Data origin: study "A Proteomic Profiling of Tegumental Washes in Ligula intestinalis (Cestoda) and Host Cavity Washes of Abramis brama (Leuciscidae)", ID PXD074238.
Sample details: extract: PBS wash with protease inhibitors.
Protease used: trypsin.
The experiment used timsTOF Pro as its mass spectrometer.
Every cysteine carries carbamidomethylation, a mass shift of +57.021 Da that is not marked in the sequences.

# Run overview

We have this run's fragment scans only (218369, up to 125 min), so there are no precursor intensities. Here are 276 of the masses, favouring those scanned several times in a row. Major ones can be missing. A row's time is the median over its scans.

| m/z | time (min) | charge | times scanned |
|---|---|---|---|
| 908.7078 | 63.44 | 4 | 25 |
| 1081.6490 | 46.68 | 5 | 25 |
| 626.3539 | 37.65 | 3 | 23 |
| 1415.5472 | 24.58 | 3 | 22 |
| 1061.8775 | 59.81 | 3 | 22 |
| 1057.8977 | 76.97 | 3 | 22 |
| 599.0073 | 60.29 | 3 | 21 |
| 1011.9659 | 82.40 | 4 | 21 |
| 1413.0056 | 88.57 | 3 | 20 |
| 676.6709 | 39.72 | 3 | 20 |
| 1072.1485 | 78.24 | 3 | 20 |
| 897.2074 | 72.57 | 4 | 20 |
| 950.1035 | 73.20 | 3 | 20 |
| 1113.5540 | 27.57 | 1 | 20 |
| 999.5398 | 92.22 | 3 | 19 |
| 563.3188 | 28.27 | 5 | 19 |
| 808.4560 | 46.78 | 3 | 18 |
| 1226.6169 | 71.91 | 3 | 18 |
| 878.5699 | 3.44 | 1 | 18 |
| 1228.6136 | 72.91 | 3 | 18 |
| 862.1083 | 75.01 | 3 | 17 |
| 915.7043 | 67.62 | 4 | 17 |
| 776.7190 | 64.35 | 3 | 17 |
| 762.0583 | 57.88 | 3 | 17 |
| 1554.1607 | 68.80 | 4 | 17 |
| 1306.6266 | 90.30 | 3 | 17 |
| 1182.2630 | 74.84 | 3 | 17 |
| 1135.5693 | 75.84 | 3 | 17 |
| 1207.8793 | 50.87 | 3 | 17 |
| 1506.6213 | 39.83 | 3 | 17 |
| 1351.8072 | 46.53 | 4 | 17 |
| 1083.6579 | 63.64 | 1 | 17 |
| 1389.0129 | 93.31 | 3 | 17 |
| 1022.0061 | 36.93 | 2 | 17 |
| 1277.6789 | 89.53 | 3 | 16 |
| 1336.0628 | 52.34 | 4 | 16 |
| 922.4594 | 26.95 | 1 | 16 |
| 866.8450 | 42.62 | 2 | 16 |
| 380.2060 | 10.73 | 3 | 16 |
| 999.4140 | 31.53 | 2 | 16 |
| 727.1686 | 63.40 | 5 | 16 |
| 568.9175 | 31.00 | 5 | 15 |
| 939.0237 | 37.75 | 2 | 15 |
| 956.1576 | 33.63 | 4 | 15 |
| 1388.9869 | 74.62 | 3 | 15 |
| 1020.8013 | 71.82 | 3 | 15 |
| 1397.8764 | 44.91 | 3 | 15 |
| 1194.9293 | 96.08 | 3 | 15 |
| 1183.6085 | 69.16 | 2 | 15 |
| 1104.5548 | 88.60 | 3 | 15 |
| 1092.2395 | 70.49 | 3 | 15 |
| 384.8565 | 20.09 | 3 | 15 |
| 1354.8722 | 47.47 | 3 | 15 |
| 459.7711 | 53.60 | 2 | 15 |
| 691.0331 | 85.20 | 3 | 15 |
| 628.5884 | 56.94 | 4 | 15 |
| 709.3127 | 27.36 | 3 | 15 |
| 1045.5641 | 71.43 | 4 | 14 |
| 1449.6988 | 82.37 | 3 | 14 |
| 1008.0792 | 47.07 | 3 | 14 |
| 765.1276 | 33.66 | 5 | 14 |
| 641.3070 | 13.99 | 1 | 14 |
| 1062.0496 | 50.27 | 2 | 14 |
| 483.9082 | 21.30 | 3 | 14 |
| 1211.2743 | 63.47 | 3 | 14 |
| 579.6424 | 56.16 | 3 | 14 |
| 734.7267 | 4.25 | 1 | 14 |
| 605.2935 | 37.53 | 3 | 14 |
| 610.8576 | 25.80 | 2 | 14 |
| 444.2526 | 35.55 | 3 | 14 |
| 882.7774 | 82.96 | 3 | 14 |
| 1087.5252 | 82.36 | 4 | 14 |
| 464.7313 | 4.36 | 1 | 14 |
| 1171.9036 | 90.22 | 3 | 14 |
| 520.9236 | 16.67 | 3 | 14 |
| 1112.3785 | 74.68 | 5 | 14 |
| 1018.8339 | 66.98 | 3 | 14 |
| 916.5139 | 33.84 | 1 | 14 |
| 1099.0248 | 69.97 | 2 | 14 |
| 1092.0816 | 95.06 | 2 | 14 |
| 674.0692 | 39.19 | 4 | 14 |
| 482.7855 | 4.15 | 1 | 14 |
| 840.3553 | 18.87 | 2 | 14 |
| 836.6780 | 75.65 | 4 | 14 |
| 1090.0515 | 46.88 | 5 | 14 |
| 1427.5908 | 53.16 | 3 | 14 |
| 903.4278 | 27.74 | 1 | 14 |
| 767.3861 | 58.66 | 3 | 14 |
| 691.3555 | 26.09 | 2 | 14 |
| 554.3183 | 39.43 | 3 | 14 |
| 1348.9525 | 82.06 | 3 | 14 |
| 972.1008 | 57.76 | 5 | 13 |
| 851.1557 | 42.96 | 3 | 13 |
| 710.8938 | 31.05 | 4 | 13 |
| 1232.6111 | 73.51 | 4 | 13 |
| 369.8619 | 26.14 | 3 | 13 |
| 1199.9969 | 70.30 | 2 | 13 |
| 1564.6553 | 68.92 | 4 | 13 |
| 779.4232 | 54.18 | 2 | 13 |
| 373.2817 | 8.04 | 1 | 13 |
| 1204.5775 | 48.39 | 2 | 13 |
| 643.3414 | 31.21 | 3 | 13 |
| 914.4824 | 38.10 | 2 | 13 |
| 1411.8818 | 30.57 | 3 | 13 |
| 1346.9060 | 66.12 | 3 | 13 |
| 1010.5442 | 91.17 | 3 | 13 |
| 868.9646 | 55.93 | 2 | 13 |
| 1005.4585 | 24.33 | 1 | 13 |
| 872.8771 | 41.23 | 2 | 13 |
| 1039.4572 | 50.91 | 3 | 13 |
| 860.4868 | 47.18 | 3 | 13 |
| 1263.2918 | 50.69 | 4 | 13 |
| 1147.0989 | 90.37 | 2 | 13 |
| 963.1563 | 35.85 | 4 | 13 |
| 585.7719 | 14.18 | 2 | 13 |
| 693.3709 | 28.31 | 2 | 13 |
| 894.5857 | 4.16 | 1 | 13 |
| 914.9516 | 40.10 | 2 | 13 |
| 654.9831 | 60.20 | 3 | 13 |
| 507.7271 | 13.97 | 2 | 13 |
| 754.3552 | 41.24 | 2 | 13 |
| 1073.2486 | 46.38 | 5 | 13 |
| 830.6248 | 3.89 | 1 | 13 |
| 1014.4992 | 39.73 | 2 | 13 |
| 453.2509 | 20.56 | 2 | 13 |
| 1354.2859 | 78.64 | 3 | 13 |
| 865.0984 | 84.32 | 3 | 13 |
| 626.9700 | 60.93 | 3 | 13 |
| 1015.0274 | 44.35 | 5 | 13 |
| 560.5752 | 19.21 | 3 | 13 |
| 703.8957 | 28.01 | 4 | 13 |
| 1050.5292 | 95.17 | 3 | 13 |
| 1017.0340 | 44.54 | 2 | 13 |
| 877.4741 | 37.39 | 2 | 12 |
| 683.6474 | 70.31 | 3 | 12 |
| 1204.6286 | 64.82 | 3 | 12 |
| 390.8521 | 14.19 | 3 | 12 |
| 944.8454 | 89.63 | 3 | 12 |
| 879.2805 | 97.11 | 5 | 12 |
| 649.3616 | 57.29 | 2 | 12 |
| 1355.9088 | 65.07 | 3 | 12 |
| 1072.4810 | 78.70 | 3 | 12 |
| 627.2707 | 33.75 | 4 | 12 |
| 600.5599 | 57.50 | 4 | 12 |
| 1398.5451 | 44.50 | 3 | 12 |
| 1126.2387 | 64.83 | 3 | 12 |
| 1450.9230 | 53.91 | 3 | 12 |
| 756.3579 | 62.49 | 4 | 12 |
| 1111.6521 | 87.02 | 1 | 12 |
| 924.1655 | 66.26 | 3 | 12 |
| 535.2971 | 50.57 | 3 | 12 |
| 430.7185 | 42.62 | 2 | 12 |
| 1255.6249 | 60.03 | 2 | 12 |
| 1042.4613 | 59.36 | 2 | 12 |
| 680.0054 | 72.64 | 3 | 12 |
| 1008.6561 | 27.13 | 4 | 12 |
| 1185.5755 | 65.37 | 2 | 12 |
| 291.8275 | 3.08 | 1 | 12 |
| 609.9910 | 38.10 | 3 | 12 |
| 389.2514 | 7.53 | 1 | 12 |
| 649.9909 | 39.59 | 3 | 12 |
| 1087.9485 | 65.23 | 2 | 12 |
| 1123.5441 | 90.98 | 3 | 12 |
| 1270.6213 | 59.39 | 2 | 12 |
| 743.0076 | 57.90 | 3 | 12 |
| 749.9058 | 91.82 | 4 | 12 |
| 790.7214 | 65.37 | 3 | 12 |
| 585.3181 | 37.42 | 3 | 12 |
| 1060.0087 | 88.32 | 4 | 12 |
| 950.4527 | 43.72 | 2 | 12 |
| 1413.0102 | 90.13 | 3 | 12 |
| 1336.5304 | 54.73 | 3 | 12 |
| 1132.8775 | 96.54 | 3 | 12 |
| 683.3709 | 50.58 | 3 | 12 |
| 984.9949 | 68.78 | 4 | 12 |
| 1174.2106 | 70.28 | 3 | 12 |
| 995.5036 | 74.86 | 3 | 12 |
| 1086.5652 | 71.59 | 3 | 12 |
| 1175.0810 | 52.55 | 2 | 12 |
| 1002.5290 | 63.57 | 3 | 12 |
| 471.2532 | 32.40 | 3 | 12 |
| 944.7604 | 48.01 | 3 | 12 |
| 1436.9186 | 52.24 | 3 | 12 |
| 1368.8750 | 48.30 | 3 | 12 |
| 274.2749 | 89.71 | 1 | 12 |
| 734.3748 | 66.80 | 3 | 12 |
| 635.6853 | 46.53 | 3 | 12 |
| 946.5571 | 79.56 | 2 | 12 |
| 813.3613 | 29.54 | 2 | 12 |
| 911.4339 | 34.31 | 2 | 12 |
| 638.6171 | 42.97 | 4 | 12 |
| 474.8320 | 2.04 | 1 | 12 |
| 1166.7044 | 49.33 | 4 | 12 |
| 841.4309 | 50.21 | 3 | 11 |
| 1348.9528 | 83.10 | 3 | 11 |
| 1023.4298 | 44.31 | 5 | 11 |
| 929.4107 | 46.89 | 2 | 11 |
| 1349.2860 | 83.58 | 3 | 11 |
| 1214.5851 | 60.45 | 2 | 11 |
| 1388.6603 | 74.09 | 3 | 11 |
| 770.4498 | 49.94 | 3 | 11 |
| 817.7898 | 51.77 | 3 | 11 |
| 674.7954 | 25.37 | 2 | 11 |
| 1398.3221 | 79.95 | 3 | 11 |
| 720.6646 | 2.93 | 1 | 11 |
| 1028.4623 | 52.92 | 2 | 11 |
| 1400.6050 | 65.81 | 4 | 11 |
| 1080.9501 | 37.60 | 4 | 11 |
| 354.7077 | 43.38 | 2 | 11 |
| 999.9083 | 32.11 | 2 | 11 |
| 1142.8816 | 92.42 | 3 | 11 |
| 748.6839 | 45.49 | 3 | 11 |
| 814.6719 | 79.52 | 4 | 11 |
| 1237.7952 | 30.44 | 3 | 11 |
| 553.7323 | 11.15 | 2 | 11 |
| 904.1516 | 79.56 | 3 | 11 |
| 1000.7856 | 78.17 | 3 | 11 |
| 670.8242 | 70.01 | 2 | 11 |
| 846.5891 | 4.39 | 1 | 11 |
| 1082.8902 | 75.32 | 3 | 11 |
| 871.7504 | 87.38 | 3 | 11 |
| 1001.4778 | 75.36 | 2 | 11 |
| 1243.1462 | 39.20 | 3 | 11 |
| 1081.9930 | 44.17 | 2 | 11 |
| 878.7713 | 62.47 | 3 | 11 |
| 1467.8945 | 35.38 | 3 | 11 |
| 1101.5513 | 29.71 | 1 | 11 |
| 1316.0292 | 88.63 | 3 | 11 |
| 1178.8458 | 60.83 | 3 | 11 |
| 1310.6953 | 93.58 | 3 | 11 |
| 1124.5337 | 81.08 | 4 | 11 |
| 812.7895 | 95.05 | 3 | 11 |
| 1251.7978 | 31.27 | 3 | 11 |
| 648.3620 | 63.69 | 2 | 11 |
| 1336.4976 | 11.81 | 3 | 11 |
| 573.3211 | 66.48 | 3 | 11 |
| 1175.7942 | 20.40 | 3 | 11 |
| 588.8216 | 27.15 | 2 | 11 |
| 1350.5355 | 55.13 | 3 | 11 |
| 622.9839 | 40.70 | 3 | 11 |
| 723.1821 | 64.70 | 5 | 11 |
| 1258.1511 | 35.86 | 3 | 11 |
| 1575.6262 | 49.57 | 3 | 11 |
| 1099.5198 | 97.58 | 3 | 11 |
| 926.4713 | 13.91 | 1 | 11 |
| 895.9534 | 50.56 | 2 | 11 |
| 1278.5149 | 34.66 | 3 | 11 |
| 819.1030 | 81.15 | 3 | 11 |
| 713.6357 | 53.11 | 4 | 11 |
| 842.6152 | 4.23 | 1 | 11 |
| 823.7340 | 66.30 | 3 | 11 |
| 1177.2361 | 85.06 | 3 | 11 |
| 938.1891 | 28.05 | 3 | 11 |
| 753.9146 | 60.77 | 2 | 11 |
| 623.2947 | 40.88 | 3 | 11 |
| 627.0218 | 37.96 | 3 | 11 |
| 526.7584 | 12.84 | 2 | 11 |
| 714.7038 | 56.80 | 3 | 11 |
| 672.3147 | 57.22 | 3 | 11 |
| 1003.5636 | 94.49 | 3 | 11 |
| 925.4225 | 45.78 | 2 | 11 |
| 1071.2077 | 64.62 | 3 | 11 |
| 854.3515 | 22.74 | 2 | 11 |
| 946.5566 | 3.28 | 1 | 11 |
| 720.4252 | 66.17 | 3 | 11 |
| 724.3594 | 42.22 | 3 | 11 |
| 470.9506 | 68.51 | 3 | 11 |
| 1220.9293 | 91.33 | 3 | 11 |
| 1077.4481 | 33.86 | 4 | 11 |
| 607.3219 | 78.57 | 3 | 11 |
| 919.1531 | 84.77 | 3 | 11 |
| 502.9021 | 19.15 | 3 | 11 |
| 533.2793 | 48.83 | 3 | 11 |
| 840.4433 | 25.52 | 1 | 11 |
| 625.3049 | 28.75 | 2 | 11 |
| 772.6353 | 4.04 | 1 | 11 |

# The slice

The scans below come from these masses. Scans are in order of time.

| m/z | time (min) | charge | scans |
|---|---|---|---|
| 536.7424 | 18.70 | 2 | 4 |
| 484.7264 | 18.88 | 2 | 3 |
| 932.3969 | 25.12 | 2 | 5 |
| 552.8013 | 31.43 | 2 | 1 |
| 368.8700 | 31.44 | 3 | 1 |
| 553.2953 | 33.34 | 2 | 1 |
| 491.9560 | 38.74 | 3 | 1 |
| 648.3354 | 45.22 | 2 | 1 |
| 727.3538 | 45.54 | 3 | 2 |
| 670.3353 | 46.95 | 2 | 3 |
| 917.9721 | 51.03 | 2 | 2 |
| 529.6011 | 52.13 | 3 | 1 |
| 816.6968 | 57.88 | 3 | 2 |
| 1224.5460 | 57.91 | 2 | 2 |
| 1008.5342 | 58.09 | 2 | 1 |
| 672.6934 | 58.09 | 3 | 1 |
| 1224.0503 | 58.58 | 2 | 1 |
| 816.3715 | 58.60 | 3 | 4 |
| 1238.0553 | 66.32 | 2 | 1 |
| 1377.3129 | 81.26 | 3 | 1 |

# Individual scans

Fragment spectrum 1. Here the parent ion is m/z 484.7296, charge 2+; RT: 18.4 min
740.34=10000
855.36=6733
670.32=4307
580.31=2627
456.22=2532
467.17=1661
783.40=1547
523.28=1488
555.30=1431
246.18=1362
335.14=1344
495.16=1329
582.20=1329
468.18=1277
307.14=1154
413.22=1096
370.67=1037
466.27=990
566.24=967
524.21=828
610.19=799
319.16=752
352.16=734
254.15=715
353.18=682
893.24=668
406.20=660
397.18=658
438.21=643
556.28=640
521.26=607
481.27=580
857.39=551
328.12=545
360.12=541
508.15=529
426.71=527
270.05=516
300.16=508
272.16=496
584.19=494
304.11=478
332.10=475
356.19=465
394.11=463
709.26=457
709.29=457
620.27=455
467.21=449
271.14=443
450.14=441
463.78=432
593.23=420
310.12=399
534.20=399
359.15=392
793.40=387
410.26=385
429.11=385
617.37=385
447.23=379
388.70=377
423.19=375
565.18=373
ID: IDCGGGYVK, probability 0.95
What each peak is:
mz,ion
740.34,y7
855.36,y8
580.31,y6
523.28,y5
246.18,y2
335.14,int GGGY
370.67,y7²⁺
466.27,y4
332.10,int CGGG

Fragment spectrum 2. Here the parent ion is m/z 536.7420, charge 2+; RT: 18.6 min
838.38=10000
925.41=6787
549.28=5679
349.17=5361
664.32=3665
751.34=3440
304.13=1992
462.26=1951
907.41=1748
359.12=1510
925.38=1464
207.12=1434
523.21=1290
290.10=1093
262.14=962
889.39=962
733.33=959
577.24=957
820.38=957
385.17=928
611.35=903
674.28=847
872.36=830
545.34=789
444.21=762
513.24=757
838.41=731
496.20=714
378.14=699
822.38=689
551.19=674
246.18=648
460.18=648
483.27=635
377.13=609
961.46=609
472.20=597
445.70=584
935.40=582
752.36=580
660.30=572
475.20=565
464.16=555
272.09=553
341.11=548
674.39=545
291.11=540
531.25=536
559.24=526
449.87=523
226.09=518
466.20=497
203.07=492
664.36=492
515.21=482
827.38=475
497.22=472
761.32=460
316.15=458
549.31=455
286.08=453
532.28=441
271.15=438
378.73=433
ID: FSSSDSISDK, probability 0.99
What each peak is:
mz,ion
838.38,y8
925.41,y9
549.28,y5
349.17,y3
664.32,y6
751.34,y7
304.13,b3-H2O
462.26,y4
907.41,y9-H2O
207.12,a2
290.10,int SSD
262.14,y2
733.33,y7-H2O
820.38,y8-H2O
377.13,int SSSD

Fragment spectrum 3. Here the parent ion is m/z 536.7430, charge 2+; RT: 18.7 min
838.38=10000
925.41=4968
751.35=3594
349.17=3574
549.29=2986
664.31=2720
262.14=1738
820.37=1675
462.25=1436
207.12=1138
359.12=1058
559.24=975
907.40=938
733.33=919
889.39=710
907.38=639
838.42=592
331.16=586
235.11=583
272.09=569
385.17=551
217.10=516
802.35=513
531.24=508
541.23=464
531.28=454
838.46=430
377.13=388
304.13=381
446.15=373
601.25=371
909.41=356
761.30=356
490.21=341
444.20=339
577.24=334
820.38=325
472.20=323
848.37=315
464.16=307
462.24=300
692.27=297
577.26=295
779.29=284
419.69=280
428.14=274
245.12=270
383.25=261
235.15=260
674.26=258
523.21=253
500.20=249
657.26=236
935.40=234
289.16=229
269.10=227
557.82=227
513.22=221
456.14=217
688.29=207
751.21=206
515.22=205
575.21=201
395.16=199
The same precursor as scan 2 and at about the same time. The peaks in common include that scan's y2, y3, y4, y5, y6, y7, y8 and y9.
ID: FSSSDSISDK, probability 0.99
What each peak is:
mz,ion
838.38,y8
925.41,y9
751.35,y7
349.17,y3
549.29,y5
664.31,y6
262.14,y2
820.37,y8-H2O
462.25,y4
907.40,y9-H2O
733.33,y7-H2O
331.16,y3-H2O
235.11,b2
217.10,b2-H2O
531.28,y5-H2O
304.13,b3-H2O
419.69,y8²⁺

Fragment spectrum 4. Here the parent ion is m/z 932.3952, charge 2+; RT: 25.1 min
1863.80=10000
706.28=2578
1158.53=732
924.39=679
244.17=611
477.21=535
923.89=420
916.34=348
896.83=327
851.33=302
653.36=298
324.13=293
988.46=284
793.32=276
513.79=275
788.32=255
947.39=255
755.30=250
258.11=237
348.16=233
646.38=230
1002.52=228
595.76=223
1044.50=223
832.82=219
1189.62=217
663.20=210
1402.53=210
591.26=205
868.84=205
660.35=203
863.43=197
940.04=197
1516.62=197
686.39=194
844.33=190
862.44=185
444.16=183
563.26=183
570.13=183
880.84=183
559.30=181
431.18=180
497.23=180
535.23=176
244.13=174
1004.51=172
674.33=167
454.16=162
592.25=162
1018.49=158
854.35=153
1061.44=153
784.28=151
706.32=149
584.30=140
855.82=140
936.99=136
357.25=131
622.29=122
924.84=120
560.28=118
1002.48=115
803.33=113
ID: [Gln->pyro-Glu]-QHVENDPGSNEDSDIPK, probability 0.99
What each peak is:
mz,ion
1863.80,p
706.28,b6
1158.53,y11
244.17,y2
477.21,b4
923.89,p-NH3²⁺
947.39,b9
348.16,b3
591.26,b5
1516.62,y14
563.26,a5
559.30,y5
674.33,y6
1061.44,b10
357.25,y3
803.33,b7

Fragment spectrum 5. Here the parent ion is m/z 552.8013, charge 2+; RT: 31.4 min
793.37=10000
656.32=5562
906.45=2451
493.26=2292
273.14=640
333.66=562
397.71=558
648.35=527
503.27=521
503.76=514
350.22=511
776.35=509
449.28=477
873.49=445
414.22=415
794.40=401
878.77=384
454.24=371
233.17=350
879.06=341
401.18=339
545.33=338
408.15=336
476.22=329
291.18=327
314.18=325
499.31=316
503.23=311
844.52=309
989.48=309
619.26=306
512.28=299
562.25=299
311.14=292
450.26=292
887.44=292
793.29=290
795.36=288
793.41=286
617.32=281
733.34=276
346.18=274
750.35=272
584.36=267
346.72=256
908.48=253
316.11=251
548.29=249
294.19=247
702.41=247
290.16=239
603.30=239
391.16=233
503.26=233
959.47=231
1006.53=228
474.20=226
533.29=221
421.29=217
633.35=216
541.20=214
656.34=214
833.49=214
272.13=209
ID: VVLHYFNGR, probability 0.99
What each peak is:
mz,ion
793.37,y6
656.32,y5
906.45,y7
493.26,y4
503.27,y8²⁺
350.22,int VLH
776.35,y6-NH3
449.28,b4
476.22,y4-NH3
346.18,y3

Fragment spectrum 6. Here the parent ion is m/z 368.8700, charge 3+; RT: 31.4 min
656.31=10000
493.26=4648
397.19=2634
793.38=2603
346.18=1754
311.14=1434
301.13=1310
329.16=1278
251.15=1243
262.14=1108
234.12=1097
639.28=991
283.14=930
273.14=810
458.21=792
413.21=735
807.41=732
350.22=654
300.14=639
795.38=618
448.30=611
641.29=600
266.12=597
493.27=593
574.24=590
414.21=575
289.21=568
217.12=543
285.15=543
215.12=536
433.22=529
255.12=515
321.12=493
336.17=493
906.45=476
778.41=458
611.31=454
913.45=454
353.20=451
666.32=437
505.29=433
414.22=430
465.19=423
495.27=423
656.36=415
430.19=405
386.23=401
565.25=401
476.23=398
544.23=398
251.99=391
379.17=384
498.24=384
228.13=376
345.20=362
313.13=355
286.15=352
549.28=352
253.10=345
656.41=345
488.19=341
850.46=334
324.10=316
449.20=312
Same neutral mass as scan 5, in a different charge state and at about the same time. Shared peaks include that scan's y3, y4, y5, y6 and y7.
ID: VVLHYFNGR, probability 0.99
What each peak is:
mz,ion
656.31,y5
493.26,y4
397.19,y6²⁺
793.38,y6
346.18,y3
311.14,int YF
301.13,int HY
329.16,y3-NH3
251.15,int LH
639.28,y5-NH3
283.14,int YF-CO
350.22,int VLH
215.12,y2-NH3
906.45,y7
913.45,b8-NH3
476.23,y4-NH3

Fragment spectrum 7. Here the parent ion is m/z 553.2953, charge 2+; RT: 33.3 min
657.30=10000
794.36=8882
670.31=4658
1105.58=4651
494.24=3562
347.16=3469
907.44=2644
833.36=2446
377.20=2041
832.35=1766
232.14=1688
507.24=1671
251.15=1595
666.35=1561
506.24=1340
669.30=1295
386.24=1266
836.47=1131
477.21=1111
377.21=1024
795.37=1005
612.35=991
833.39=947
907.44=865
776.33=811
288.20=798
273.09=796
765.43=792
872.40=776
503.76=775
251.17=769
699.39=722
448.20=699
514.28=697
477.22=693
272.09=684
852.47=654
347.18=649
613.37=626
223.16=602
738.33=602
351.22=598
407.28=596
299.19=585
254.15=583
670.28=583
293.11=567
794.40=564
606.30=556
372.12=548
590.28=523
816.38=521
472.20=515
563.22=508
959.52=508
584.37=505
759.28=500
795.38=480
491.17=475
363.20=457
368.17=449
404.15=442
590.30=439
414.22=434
Against scan 6, this peptide measures about 0.99 Da heavier. Moved by the same mass: that scan's y3 to 347.16, y4 to 494.24, y5 to 657.30, y6 to 794.36, y7 to 907.44.
ID: VVLHYFN[Deamidated]GR, probability 0.95
What each peak is:
mz,ion
657.30,y5
794.36,y6
1105.58,p
494.24,y4
347.16,y3
907.44,y7
477.21,y4-NH3
612.35,b5
503.76,y8²⁺
448.20,int HYF

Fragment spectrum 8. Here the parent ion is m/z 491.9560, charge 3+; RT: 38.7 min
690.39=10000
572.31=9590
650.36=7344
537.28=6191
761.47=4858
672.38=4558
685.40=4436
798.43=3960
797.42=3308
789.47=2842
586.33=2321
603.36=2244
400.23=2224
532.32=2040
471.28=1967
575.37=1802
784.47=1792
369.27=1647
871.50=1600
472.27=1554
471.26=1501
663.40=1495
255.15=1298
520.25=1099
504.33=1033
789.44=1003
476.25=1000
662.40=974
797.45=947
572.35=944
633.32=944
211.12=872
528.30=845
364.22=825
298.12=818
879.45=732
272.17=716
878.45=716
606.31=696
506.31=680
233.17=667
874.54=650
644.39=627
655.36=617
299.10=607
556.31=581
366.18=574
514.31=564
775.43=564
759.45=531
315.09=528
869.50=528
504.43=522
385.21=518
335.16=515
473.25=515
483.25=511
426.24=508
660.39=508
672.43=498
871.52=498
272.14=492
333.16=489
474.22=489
ID: RVLYASVLTAQPR, probability 0.99
What each peak is:
mz,ion
690.39,b6
572.31,y5
650.36,b12²⁺
761.47,a7
672.38,b6-H2O
685.40,y6
789.47,b7
586.33,b5-NH3
603.36,b5
400.23,y3
532.32,b4
784.47,y7
369.27,b3
871.50,y8
471.26,y4
255.15,y2-NH3
662.40,a6
272.17,y2
514.31,b4-H2O

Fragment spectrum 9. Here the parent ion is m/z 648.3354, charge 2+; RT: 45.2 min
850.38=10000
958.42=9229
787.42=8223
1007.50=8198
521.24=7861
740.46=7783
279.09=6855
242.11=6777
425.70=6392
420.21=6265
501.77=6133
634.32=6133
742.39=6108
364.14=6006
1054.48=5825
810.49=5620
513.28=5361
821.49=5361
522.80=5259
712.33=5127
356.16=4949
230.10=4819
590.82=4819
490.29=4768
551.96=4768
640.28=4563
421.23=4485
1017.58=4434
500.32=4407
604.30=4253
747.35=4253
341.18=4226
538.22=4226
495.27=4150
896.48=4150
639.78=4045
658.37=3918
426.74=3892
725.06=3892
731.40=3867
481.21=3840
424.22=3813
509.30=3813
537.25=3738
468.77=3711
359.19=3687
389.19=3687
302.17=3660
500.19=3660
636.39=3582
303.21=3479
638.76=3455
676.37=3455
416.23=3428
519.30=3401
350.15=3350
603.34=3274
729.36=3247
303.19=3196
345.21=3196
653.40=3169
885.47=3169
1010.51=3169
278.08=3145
ID: no peptide assigned

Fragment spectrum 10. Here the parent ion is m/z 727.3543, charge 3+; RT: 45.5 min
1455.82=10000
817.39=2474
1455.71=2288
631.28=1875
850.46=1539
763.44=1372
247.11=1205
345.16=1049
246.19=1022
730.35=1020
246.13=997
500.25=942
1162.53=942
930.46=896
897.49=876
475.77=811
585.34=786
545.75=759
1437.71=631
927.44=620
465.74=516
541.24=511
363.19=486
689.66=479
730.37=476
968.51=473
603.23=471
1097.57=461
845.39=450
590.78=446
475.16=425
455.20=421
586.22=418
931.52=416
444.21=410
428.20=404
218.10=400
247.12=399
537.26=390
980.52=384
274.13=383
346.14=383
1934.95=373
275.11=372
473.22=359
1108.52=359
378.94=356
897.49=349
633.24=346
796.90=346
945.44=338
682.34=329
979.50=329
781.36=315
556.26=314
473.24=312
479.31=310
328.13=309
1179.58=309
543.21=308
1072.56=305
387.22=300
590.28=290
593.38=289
ID: NMDNIK[Methyl]NTYAALSVMHSEK, probability 0.85
What each peak is:
mz,ion
817.39,y7
631.28,y5
730.35,b6
500.25,y4
1162.53,b10-NH3
930.46,y8
545.75,b9-H2O²⁺
927.44,b8-H2O
465.74,y8²⁺
363.19,y3
475.16,b4
455.20,int SVMH
1934.95,y17
473.22,b8²⁺
1108.52,b9
796.90,y14²⁺
945.44,b8
682.34,b12²⁺
1072.56,y10
590.28,b10²⁺

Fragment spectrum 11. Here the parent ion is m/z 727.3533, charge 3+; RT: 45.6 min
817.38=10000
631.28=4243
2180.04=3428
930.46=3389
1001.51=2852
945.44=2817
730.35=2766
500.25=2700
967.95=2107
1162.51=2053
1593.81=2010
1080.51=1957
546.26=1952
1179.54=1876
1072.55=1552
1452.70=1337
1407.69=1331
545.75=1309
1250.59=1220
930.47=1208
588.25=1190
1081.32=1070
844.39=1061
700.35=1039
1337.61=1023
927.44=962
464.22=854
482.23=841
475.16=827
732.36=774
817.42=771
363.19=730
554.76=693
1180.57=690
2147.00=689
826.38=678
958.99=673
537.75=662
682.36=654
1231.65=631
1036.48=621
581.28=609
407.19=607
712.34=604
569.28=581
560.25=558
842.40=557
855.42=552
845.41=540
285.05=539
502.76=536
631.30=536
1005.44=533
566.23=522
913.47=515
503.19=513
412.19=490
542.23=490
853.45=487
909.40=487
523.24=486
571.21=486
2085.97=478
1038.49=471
Same precursor as scan 10 and at about the same time. The peaks in common include scan 10's b6, b8, y3, y4, y5, y7, y8 and y10.
ID: NMDNIK[Methyl]NTYAALSVMHSEK, probability 0.85
What each peak is:
mz,ion
817.38,y7
631.28,y5
2180.04,p
1001.51,y9
945.44,b8
730.35,b6
500.25,y4
1162.51,b10-NH3
1179.54,b10
1072.55,y10
545.75,b9-H2O²⁺
1250.59,b11
930.47,y8
588.25,b5
844.39,b7
927.44,b8-H2O
464.22,b8-H2O²⁺
482.23,y4-H2O
475.16,b4
363.19,y3
554.76,b9²⁺
826.38,b7-H2O
958.99,y17-H2O²⁺
581.28,b10-H2O²⁺
407.19,int TYAA
712.34,b6-H2O
560.25,a5
853.45,y15²⁺
571.21,b5-NH3

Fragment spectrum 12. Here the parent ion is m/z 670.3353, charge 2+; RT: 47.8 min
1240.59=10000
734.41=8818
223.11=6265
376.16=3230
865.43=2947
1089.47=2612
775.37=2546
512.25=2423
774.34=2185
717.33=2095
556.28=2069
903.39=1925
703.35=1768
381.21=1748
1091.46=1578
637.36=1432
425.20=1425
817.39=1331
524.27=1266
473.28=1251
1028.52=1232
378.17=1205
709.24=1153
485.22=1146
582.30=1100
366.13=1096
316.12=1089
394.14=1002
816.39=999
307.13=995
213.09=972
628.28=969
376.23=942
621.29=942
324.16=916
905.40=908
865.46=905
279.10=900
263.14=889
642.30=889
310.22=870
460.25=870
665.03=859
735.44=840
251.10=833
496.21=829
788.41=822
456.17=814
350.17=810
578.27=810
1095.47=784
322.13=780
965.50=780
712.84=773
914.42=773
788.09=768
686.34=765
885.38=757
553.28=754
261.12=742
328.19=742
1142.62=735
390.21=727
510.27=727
ID: VPDYMPIVYDK, probability 0.99
What each peak is:
mz,ion
1240.59,y10
734.41,y6
717.33,int PDYMPI
637.36,y5
425.20,y3
524.27,y4
473.28,int PIVY
1028.52,y8
816.39,b7
865.46,y7

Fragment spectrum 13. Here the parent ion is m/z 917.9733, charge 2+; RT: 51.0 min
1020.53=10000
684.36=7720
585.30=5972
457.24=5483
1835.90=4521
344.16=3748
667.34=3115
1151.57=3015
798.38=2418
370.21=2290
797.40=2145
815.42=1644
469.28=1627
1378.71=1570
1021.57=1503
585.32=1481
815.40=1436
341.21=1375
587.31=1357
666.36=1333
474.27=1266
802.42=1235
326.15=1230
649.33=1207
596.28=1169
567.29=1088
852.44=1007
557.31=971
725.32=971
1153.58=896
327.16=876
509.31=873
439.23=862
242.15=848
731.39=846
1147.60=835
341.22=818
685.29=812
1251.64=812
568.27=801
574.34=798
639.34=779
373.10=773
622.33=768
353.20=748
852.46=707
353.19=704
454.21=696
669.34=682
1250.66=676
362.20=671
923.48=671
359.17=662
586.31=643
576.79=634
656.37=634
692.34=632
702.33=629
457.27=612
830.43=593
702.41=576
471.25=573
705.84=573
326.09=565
ID: NTQIQVMPGGGE[Methyl]TTLFK, probability 0.30
What each peak is:
mz,ion
1020.53,y10
684.36,b6
585.30,b5
457.24,b4
344.16,b3
667.34,b6-NH3
1151.57,y11
798.38,b7-NH3
370.21,int QIQ
797.40,b7-H2O
469.28,int QIQV
1378.71,y13
815.40,b7
341.21,int IQV
666.36,b6-H2O
326.15,b3-H2O
567.29,b5-H2O
852.44,y16-NH3²⁺
439.23,b4-H2O
242.15,int QI
568.27,b5-NH3
1250.66,y12
923.48,y9
359.17,int QVM
656.37,a6

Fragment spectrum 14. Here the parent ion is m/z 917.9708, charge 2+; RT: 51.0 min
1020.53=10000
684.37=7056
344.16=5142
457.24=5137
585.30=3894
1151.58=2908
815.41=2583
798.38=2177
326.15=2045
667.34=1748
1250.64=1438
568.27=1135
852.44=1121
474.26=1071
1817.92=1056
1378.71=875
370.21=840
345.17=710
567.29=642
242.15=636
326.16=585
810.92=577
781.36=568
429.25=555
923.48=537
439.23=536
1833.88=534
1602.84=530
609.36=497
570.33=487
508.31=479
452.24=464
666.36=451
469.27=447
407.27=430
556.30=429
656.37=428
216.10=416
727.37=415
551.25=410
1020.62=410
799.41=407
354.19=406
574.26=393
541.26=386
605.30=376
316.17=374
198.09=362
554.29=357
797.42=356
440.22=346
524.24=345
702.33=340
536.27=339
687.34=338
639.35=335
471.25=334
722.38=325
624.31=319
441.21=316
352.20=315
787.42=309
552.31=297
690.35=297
ID: NTQIQVMPGGGE[Methyl]TTLFK, probability 0.60
What each peak is:
mz,ion
1020.53,y10
684.37,b6
344.16,b3
457.24,b4
585.30,b5
1151.58,y11
815.41,b7
798.38,b7-NH3
326.15,b3-H2O
667.34,b6-NH3
1250.64,y12
568.27,b5-NH3
852.44,y16-NH3²⁺
1378.71,y13
370.21,int QIQ
567.29,b5-H2O
242.15,int QI
429.25,a4
923.48,y9
439.23,b4-H2O
1602.84,y15-NH3
609.36,y5
508.31,y4
666.36,b6-H2O
656.37,a6
440.22,b4-NH3
471.25,int TQIQ
787.42,a7

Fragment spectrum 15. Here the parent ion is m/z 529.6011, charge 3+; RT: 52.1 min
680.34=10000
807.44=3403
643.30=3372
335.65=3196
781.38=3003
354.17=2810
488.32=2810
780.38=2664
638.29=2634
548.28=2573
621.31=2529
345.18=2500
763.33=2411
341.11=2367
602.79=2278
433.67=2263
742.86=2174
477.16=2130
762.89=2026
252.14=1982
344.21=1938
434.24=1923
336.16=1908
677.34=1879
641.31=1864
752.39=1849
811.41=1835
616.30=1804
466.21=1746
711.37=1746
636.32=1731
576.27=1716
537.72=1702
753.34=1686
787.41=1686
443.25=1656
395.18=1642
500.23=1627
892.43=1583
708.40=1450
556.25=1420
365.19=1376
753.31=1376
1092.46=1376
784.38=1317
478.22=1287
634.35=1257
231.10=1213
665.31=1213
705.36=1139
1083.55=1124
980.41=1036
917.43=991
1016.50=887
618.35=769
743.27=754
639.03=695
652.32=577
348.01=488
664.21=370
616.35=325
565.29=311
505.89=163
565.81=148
ID: NLTELVHQVSMGMK, probability 0.75; alternatively NITELVHQVSMGMK, probability 0.25
What each peak is (first sequence):
mz,ion
680.34,y12²⁺
807.44,b7
780.38,y7
621.31,y11-NH3²⁺
763.33,y7-NH3
466.21,y4
443.25,int TELV
500.23,y9-NH3²⁺
365.19,int VHQ
917.43,y8
1016.50,y9
652.32,y6
565.29,y10²⁺

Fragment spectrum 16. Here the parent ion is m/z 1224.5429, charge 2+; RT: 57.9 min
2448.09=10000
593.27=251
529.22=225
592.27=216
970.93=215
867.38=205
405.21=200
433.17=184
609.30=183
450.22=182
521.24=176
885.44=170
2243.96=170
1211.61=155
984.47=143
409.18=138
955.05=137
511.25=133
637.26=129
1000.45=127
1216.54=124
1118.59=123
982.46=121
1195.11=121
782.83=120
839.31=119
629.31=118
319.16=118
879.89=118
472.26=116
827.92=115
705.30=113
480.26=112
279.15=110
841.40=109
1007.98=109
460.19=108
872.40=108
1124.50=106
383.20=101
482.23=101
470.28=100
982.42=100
ID: GFGFVTFENPEDAKDAMAAMN[Deamidated]GK, probability 0.35
What each peak is:
mz,ion
2448.09,p
592.27,y6
433.17,y4-NH3
609.30,b6
521.24,y5
409.18,b4
319.16,y3
982.42,b9-NH3

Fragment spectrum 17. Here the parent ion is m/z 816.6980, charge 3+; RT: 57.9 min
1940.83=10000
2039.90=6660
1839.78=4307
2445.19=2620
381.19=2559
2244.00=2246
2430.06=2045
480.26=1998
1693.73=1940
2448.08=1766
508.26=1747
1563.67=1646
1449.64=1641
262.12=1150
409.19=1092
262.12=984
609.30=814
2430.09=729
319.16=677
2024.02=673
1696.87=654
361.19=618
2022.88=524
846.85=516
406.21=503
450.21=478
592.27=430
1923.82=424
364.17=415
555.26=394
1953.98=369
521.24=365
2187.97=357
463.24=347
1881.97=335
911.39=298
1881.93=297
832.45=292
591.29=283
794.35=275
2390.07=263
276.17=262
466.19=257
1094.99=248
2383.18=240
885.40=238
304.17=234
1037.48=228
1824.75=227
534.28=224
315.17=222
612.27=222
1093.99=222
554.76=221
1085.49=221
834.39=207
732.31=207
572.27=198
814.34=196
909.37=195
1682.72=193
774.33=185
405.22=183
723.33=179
ID: GFGFVTFENPEDAKDAMAAMN[Deamidated]GK, probability 0.95
What each peak is:
mz,ion
1940.83,y18
2039.90,y19
1839.78,y17
381.19,a4
2244.00,y21
480.26,a5
2448.08,p
508.26,b5
1563.67,y15
1449.64,y14
262.12,b3
409.19,b4
609.30,b6
319.16,y3
2022.88,y19-NH3
846.85,y16²⁺
592.27,y6
1923.82,y18-NH3
521.24,y5
911.39,y17-H2O²⁺
591.29,b6-H2O
794.35,y8
885.40,b8
1037.48,y10
315.17,int DAK
612.27,y12²⁺
1093.99,y20²⁺
554.76,y11²⁺
1085.49,y20-NH3²⁺
909.37,y9
723.33,y7

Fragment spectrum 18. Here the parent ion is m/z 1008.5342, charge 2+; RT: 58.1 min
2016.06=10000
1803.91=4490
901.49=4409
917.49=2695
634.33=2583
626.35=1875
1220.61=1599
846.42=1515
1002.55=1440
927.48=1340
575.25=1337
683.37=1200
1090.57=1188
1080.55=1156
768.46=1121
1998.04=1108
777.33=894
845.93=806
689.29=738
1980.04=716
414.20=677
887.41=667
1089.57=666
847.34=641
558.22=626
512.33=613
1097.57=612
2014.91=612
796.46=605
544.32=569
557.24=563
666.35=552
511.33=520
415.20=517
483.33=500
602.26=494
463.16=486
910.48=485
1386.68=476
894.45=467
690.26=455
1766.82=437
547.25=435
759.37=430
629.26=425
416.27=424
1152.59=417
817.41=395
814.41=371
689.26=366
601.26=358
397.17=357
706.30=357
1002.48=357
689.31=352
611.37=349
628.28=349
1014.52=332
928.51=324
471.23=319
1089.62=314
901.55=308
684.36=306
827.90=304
ID: LVIGQDGIMSTPAVSCVIR, probability 0.99
What each peak is:
mz,ion
2016.06,p
1803.91,y17
901.49,y8
634.33,y5
626.35,b6
1220.61,y11
1002.55,y9
927.48,b9
683.37,b7
768.46,a8
845.93,y16²⁺
414.20,int IGQD
1089.57,y10
1097.57,b11-H2O
796.46,b8
666.35,b7-NH3
511.33,b5
483.33,a5
910.48,b9-NH3
817.41,y15²⁺
1014.52,b10

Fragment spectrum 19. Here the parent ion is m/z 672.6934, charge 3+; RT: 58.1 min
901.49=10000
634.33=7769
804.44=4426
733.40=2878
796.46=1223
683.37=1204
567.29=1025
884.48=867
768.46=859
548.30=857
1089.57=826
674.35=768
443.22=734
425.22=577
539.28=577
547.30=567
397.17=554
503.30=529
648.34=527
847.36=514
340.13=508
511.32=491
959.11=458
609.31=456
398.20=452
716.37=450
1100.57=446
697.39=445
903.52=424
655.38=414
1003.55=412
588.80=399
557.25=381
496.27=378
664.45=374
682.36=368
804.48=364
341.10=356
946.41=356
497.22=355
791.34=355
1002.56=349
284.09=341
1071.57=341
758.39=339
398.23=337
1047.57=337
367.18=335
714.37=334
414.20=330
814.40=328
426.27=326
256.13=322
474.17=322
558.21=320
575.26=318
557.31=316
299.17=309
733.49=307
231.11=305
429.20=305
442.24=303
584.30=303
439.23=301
The same neutral mass as scan 18, at another charge and at about the same time. Shared peaks include scan 18's b5, b7, b8, y5, y8, y9 and y10.
ID: LVIGQDGIMSTPAVSCVIR, probability 0.99
What each peak is:
mz,ion
901.49,y8
634.33,y5
804.44,y7
733.40,y6
796.46,b8
683.37,b7
884.48,y8-NH3
768.46,a8
1089.57,y10
547.30,y4
511.32,b5
716.37,y6-NH3
655.38,a7
1002.56,y9
1071.57,y10-H2O
414.20,int IGQD
442.24,y8-H2O²⁺

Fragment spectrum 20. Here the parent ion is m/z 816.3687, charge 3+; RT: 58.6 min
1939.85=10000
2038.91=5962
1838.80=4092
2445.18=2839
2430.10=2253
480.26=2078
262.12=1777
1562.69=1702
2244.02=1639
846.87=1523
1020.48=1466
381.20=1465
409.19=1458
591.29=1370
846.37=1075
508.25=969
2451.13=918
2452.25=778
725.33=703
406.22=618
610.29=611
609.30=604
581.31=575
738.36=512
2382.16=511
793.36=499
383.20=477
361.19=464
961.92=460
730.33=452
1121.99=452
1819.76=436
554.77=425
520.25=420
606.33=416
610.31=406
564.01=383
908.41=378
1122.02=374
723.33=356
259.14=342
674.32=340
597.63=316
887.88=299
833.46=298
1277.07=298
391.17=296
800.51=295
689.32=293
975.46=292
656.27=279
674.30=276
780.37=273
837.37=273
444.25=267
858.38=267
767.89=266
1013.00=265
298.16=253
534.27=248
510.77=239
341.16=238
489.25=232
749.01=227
Compared with scan 17, this peptide measures about 0.99 Da lighter. The peaks in common include that scan's b3, b4, b5 and b6. Moved by the same mass, divided by the ion's charge: that scan's y5 to 520.25, y6 to 591.29, y8 to 793.36, y15 to 1562.69, y16²⁺ to 846.37.
ID: GFGFVTFENPEDAKDAMAAMNGK, probability 0.99
What each peak is:
mz,ion
1939.85,y18
2038.91,y19
1838.80,y17
480.26,a5
262.12,b3
1562.69,y15
846.87,y16²⁺+i
409.19,b4
591.29,y6
846.37,y16²⁺
508.25,b5
609.30,b6
738.36,b7-H2O
793.36,y8
961.92,y18-NH3²⁺
520.25,y5
908.41,y9
1122.02,y21²⁺
391.17,b4-H2O
837.37,y16-H2O²⁺

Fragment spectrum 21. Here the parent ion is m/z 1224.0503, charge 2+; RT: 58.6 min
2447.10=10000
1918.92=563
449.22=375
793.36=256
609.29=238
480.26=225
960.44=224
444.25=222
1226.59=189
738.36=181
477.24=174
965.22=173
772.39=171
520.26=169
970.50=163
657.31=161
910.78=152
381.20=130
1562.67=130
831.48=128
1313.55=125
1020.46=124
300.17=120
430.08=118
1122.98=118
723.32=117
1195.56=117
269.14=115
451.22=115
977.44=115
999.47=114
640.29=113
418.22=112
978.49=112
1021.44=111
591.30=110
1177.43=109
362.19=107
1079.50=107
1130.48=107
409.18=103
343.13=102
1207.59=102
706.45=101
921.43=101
The same neutral mass as scan 20, at another charge and at about the same time. Recurring here: that scan's b4, b6, y5, y6, y8 and y15.
ID: GFGFVTFENPEDAKDAMAAMNGK, probability 0.90
What each peak is:
mz,ion
2447.10,p
449.22,y4
793.36,y8
609.29,b6
738.36,b7-H2O
520.26,y5
1562.67,y15
1195.56,y22²⁺
999.47,b9
591.30,y6
1079.50,b10-NH3
409.18,b4

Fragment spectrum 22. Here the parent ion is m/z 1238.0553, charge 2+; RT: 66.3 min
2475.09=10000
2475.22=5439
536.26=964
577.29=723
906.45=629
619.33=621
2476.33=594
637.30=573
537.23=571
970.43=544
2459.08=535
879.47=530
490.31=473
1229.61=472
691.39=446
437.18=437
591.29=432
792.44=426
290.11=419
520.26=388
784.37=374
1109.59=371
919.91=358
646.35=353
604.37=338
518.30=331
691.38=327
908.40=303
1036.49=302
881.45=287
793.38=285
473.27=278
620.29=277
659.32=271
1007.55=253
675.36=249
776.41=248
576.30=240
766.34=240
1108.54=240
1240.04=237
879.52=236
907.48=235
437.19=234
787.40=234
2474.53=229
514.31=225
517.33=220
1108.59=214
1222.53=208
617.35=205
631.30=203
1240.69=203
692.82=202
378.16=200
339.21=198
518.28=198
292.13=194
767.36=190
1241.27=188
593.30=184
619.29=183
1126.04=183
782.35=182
ID: [Formyl]-GFGFVTFENPEDAKDAMAAMNGK, probability 0.40
What each peak is:
mz,ion
2475.09,p
536.26,b5
637.30,b6
970.43,y18²⁺
591.29,y6
290.11,b3
520.26,y5
784.37,b7
919.91,y17²⁺
908.40,y9
1036.49,y10
793.38,y8
766.34,b7-H2O
437.19,b4
619.29,b6-H2O

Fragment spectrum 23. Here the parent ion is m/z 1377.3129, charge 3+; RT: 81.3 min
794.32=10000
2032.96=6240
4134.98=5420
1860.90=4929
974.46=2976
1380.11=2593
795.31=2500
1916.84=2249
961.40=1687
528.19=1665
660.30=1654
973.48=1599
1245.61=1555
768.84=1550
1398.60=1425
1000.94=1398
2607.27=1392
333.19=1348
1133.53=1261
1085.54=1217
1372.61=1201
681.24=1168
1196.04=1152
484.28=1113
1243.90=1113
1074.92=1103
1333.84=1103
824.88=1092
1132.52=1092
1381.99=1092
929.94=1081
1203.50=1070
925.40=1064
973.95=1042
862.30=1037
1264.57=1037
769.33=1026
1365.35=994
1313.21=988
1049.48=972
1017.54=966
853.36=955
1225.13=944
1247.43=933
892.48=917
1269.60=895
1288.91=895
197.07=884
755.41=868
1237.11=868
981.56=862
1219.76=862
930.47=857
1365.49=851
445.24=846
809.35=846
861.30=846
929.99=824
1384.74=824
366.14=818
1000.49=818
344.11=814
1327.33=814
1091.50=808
ID: IYEDSDAPLQLKGFYEEVSSPLLSEVNFHYPDNTVN, probability 0.60
What each peak is:
mz,ion
794.32,b7
2032.96,y18
660.30,y11²⁺
973.48,y17²⁺
1245.61,b11
333.19,int KGF
1133.53,b10+i
824.88,y14²⁺
1132.52,b10
929.94,y16²⁺
1203.50,y10-NH3

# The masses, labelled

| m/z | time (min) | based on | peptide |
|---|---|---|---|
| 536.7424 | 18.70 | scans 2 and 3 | FSSSDSISDK |
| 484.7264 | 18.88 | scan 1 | IDCGGGYVK |
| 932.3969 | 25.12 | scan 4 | [Gln->pyro-Glu]-QHVENDPGSNEDSDIPK |
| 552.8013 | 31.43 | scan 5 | VVLHYFNGR |
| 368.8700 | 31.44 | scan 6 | VVLHYFNGR |
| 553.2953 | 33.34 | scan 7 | VVLHYFN[Deamidated]GR |
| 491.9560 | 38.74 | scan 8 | RVLYASVLTAQPR |
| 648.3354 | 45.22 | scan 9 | no label |
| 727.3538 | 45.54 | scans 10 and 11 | NMDNIK[Methyl]NTYAALSVMHSEK |
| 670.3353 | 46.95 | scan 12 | VPDYMPIVYDK |
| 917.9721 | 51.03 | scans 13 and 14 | NTQIQVMPGGGE[Methyl]TTLFK (uncertain) |
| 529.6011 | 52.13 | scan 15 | NLTELVHQVSMGMK (I or L uncertain) |
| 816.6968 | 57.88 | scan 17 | GFGFVTFENPEDAKDAMAAMN[Deamidated]GK |
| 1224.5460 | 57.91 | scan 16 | GFGFVTFENPEDAKDAMAAMN[Deamidated]GK (only a guess) |
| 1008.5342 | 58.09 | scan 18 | LVIGQDGIMSTPAVSCVIR |
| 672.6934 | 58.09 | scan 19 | LVIGQDGIMSTPAVSCVIR |
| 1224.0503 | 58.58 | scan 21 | GFGFVTFENPEDAKDAMAAMNGK |
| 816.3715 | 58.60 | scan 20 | GFGFVTFENPEDAKDAMAAMNGK |
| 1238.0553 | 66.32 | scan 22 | [Formyl]-GFGFVTFENPEDAKDAMAAMNGK (only a guess) |
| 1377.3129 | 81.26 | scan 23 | IYEDSDAPLQLKGFYEEVSSPLLSEVNFHYPDNTVN (uncertain) |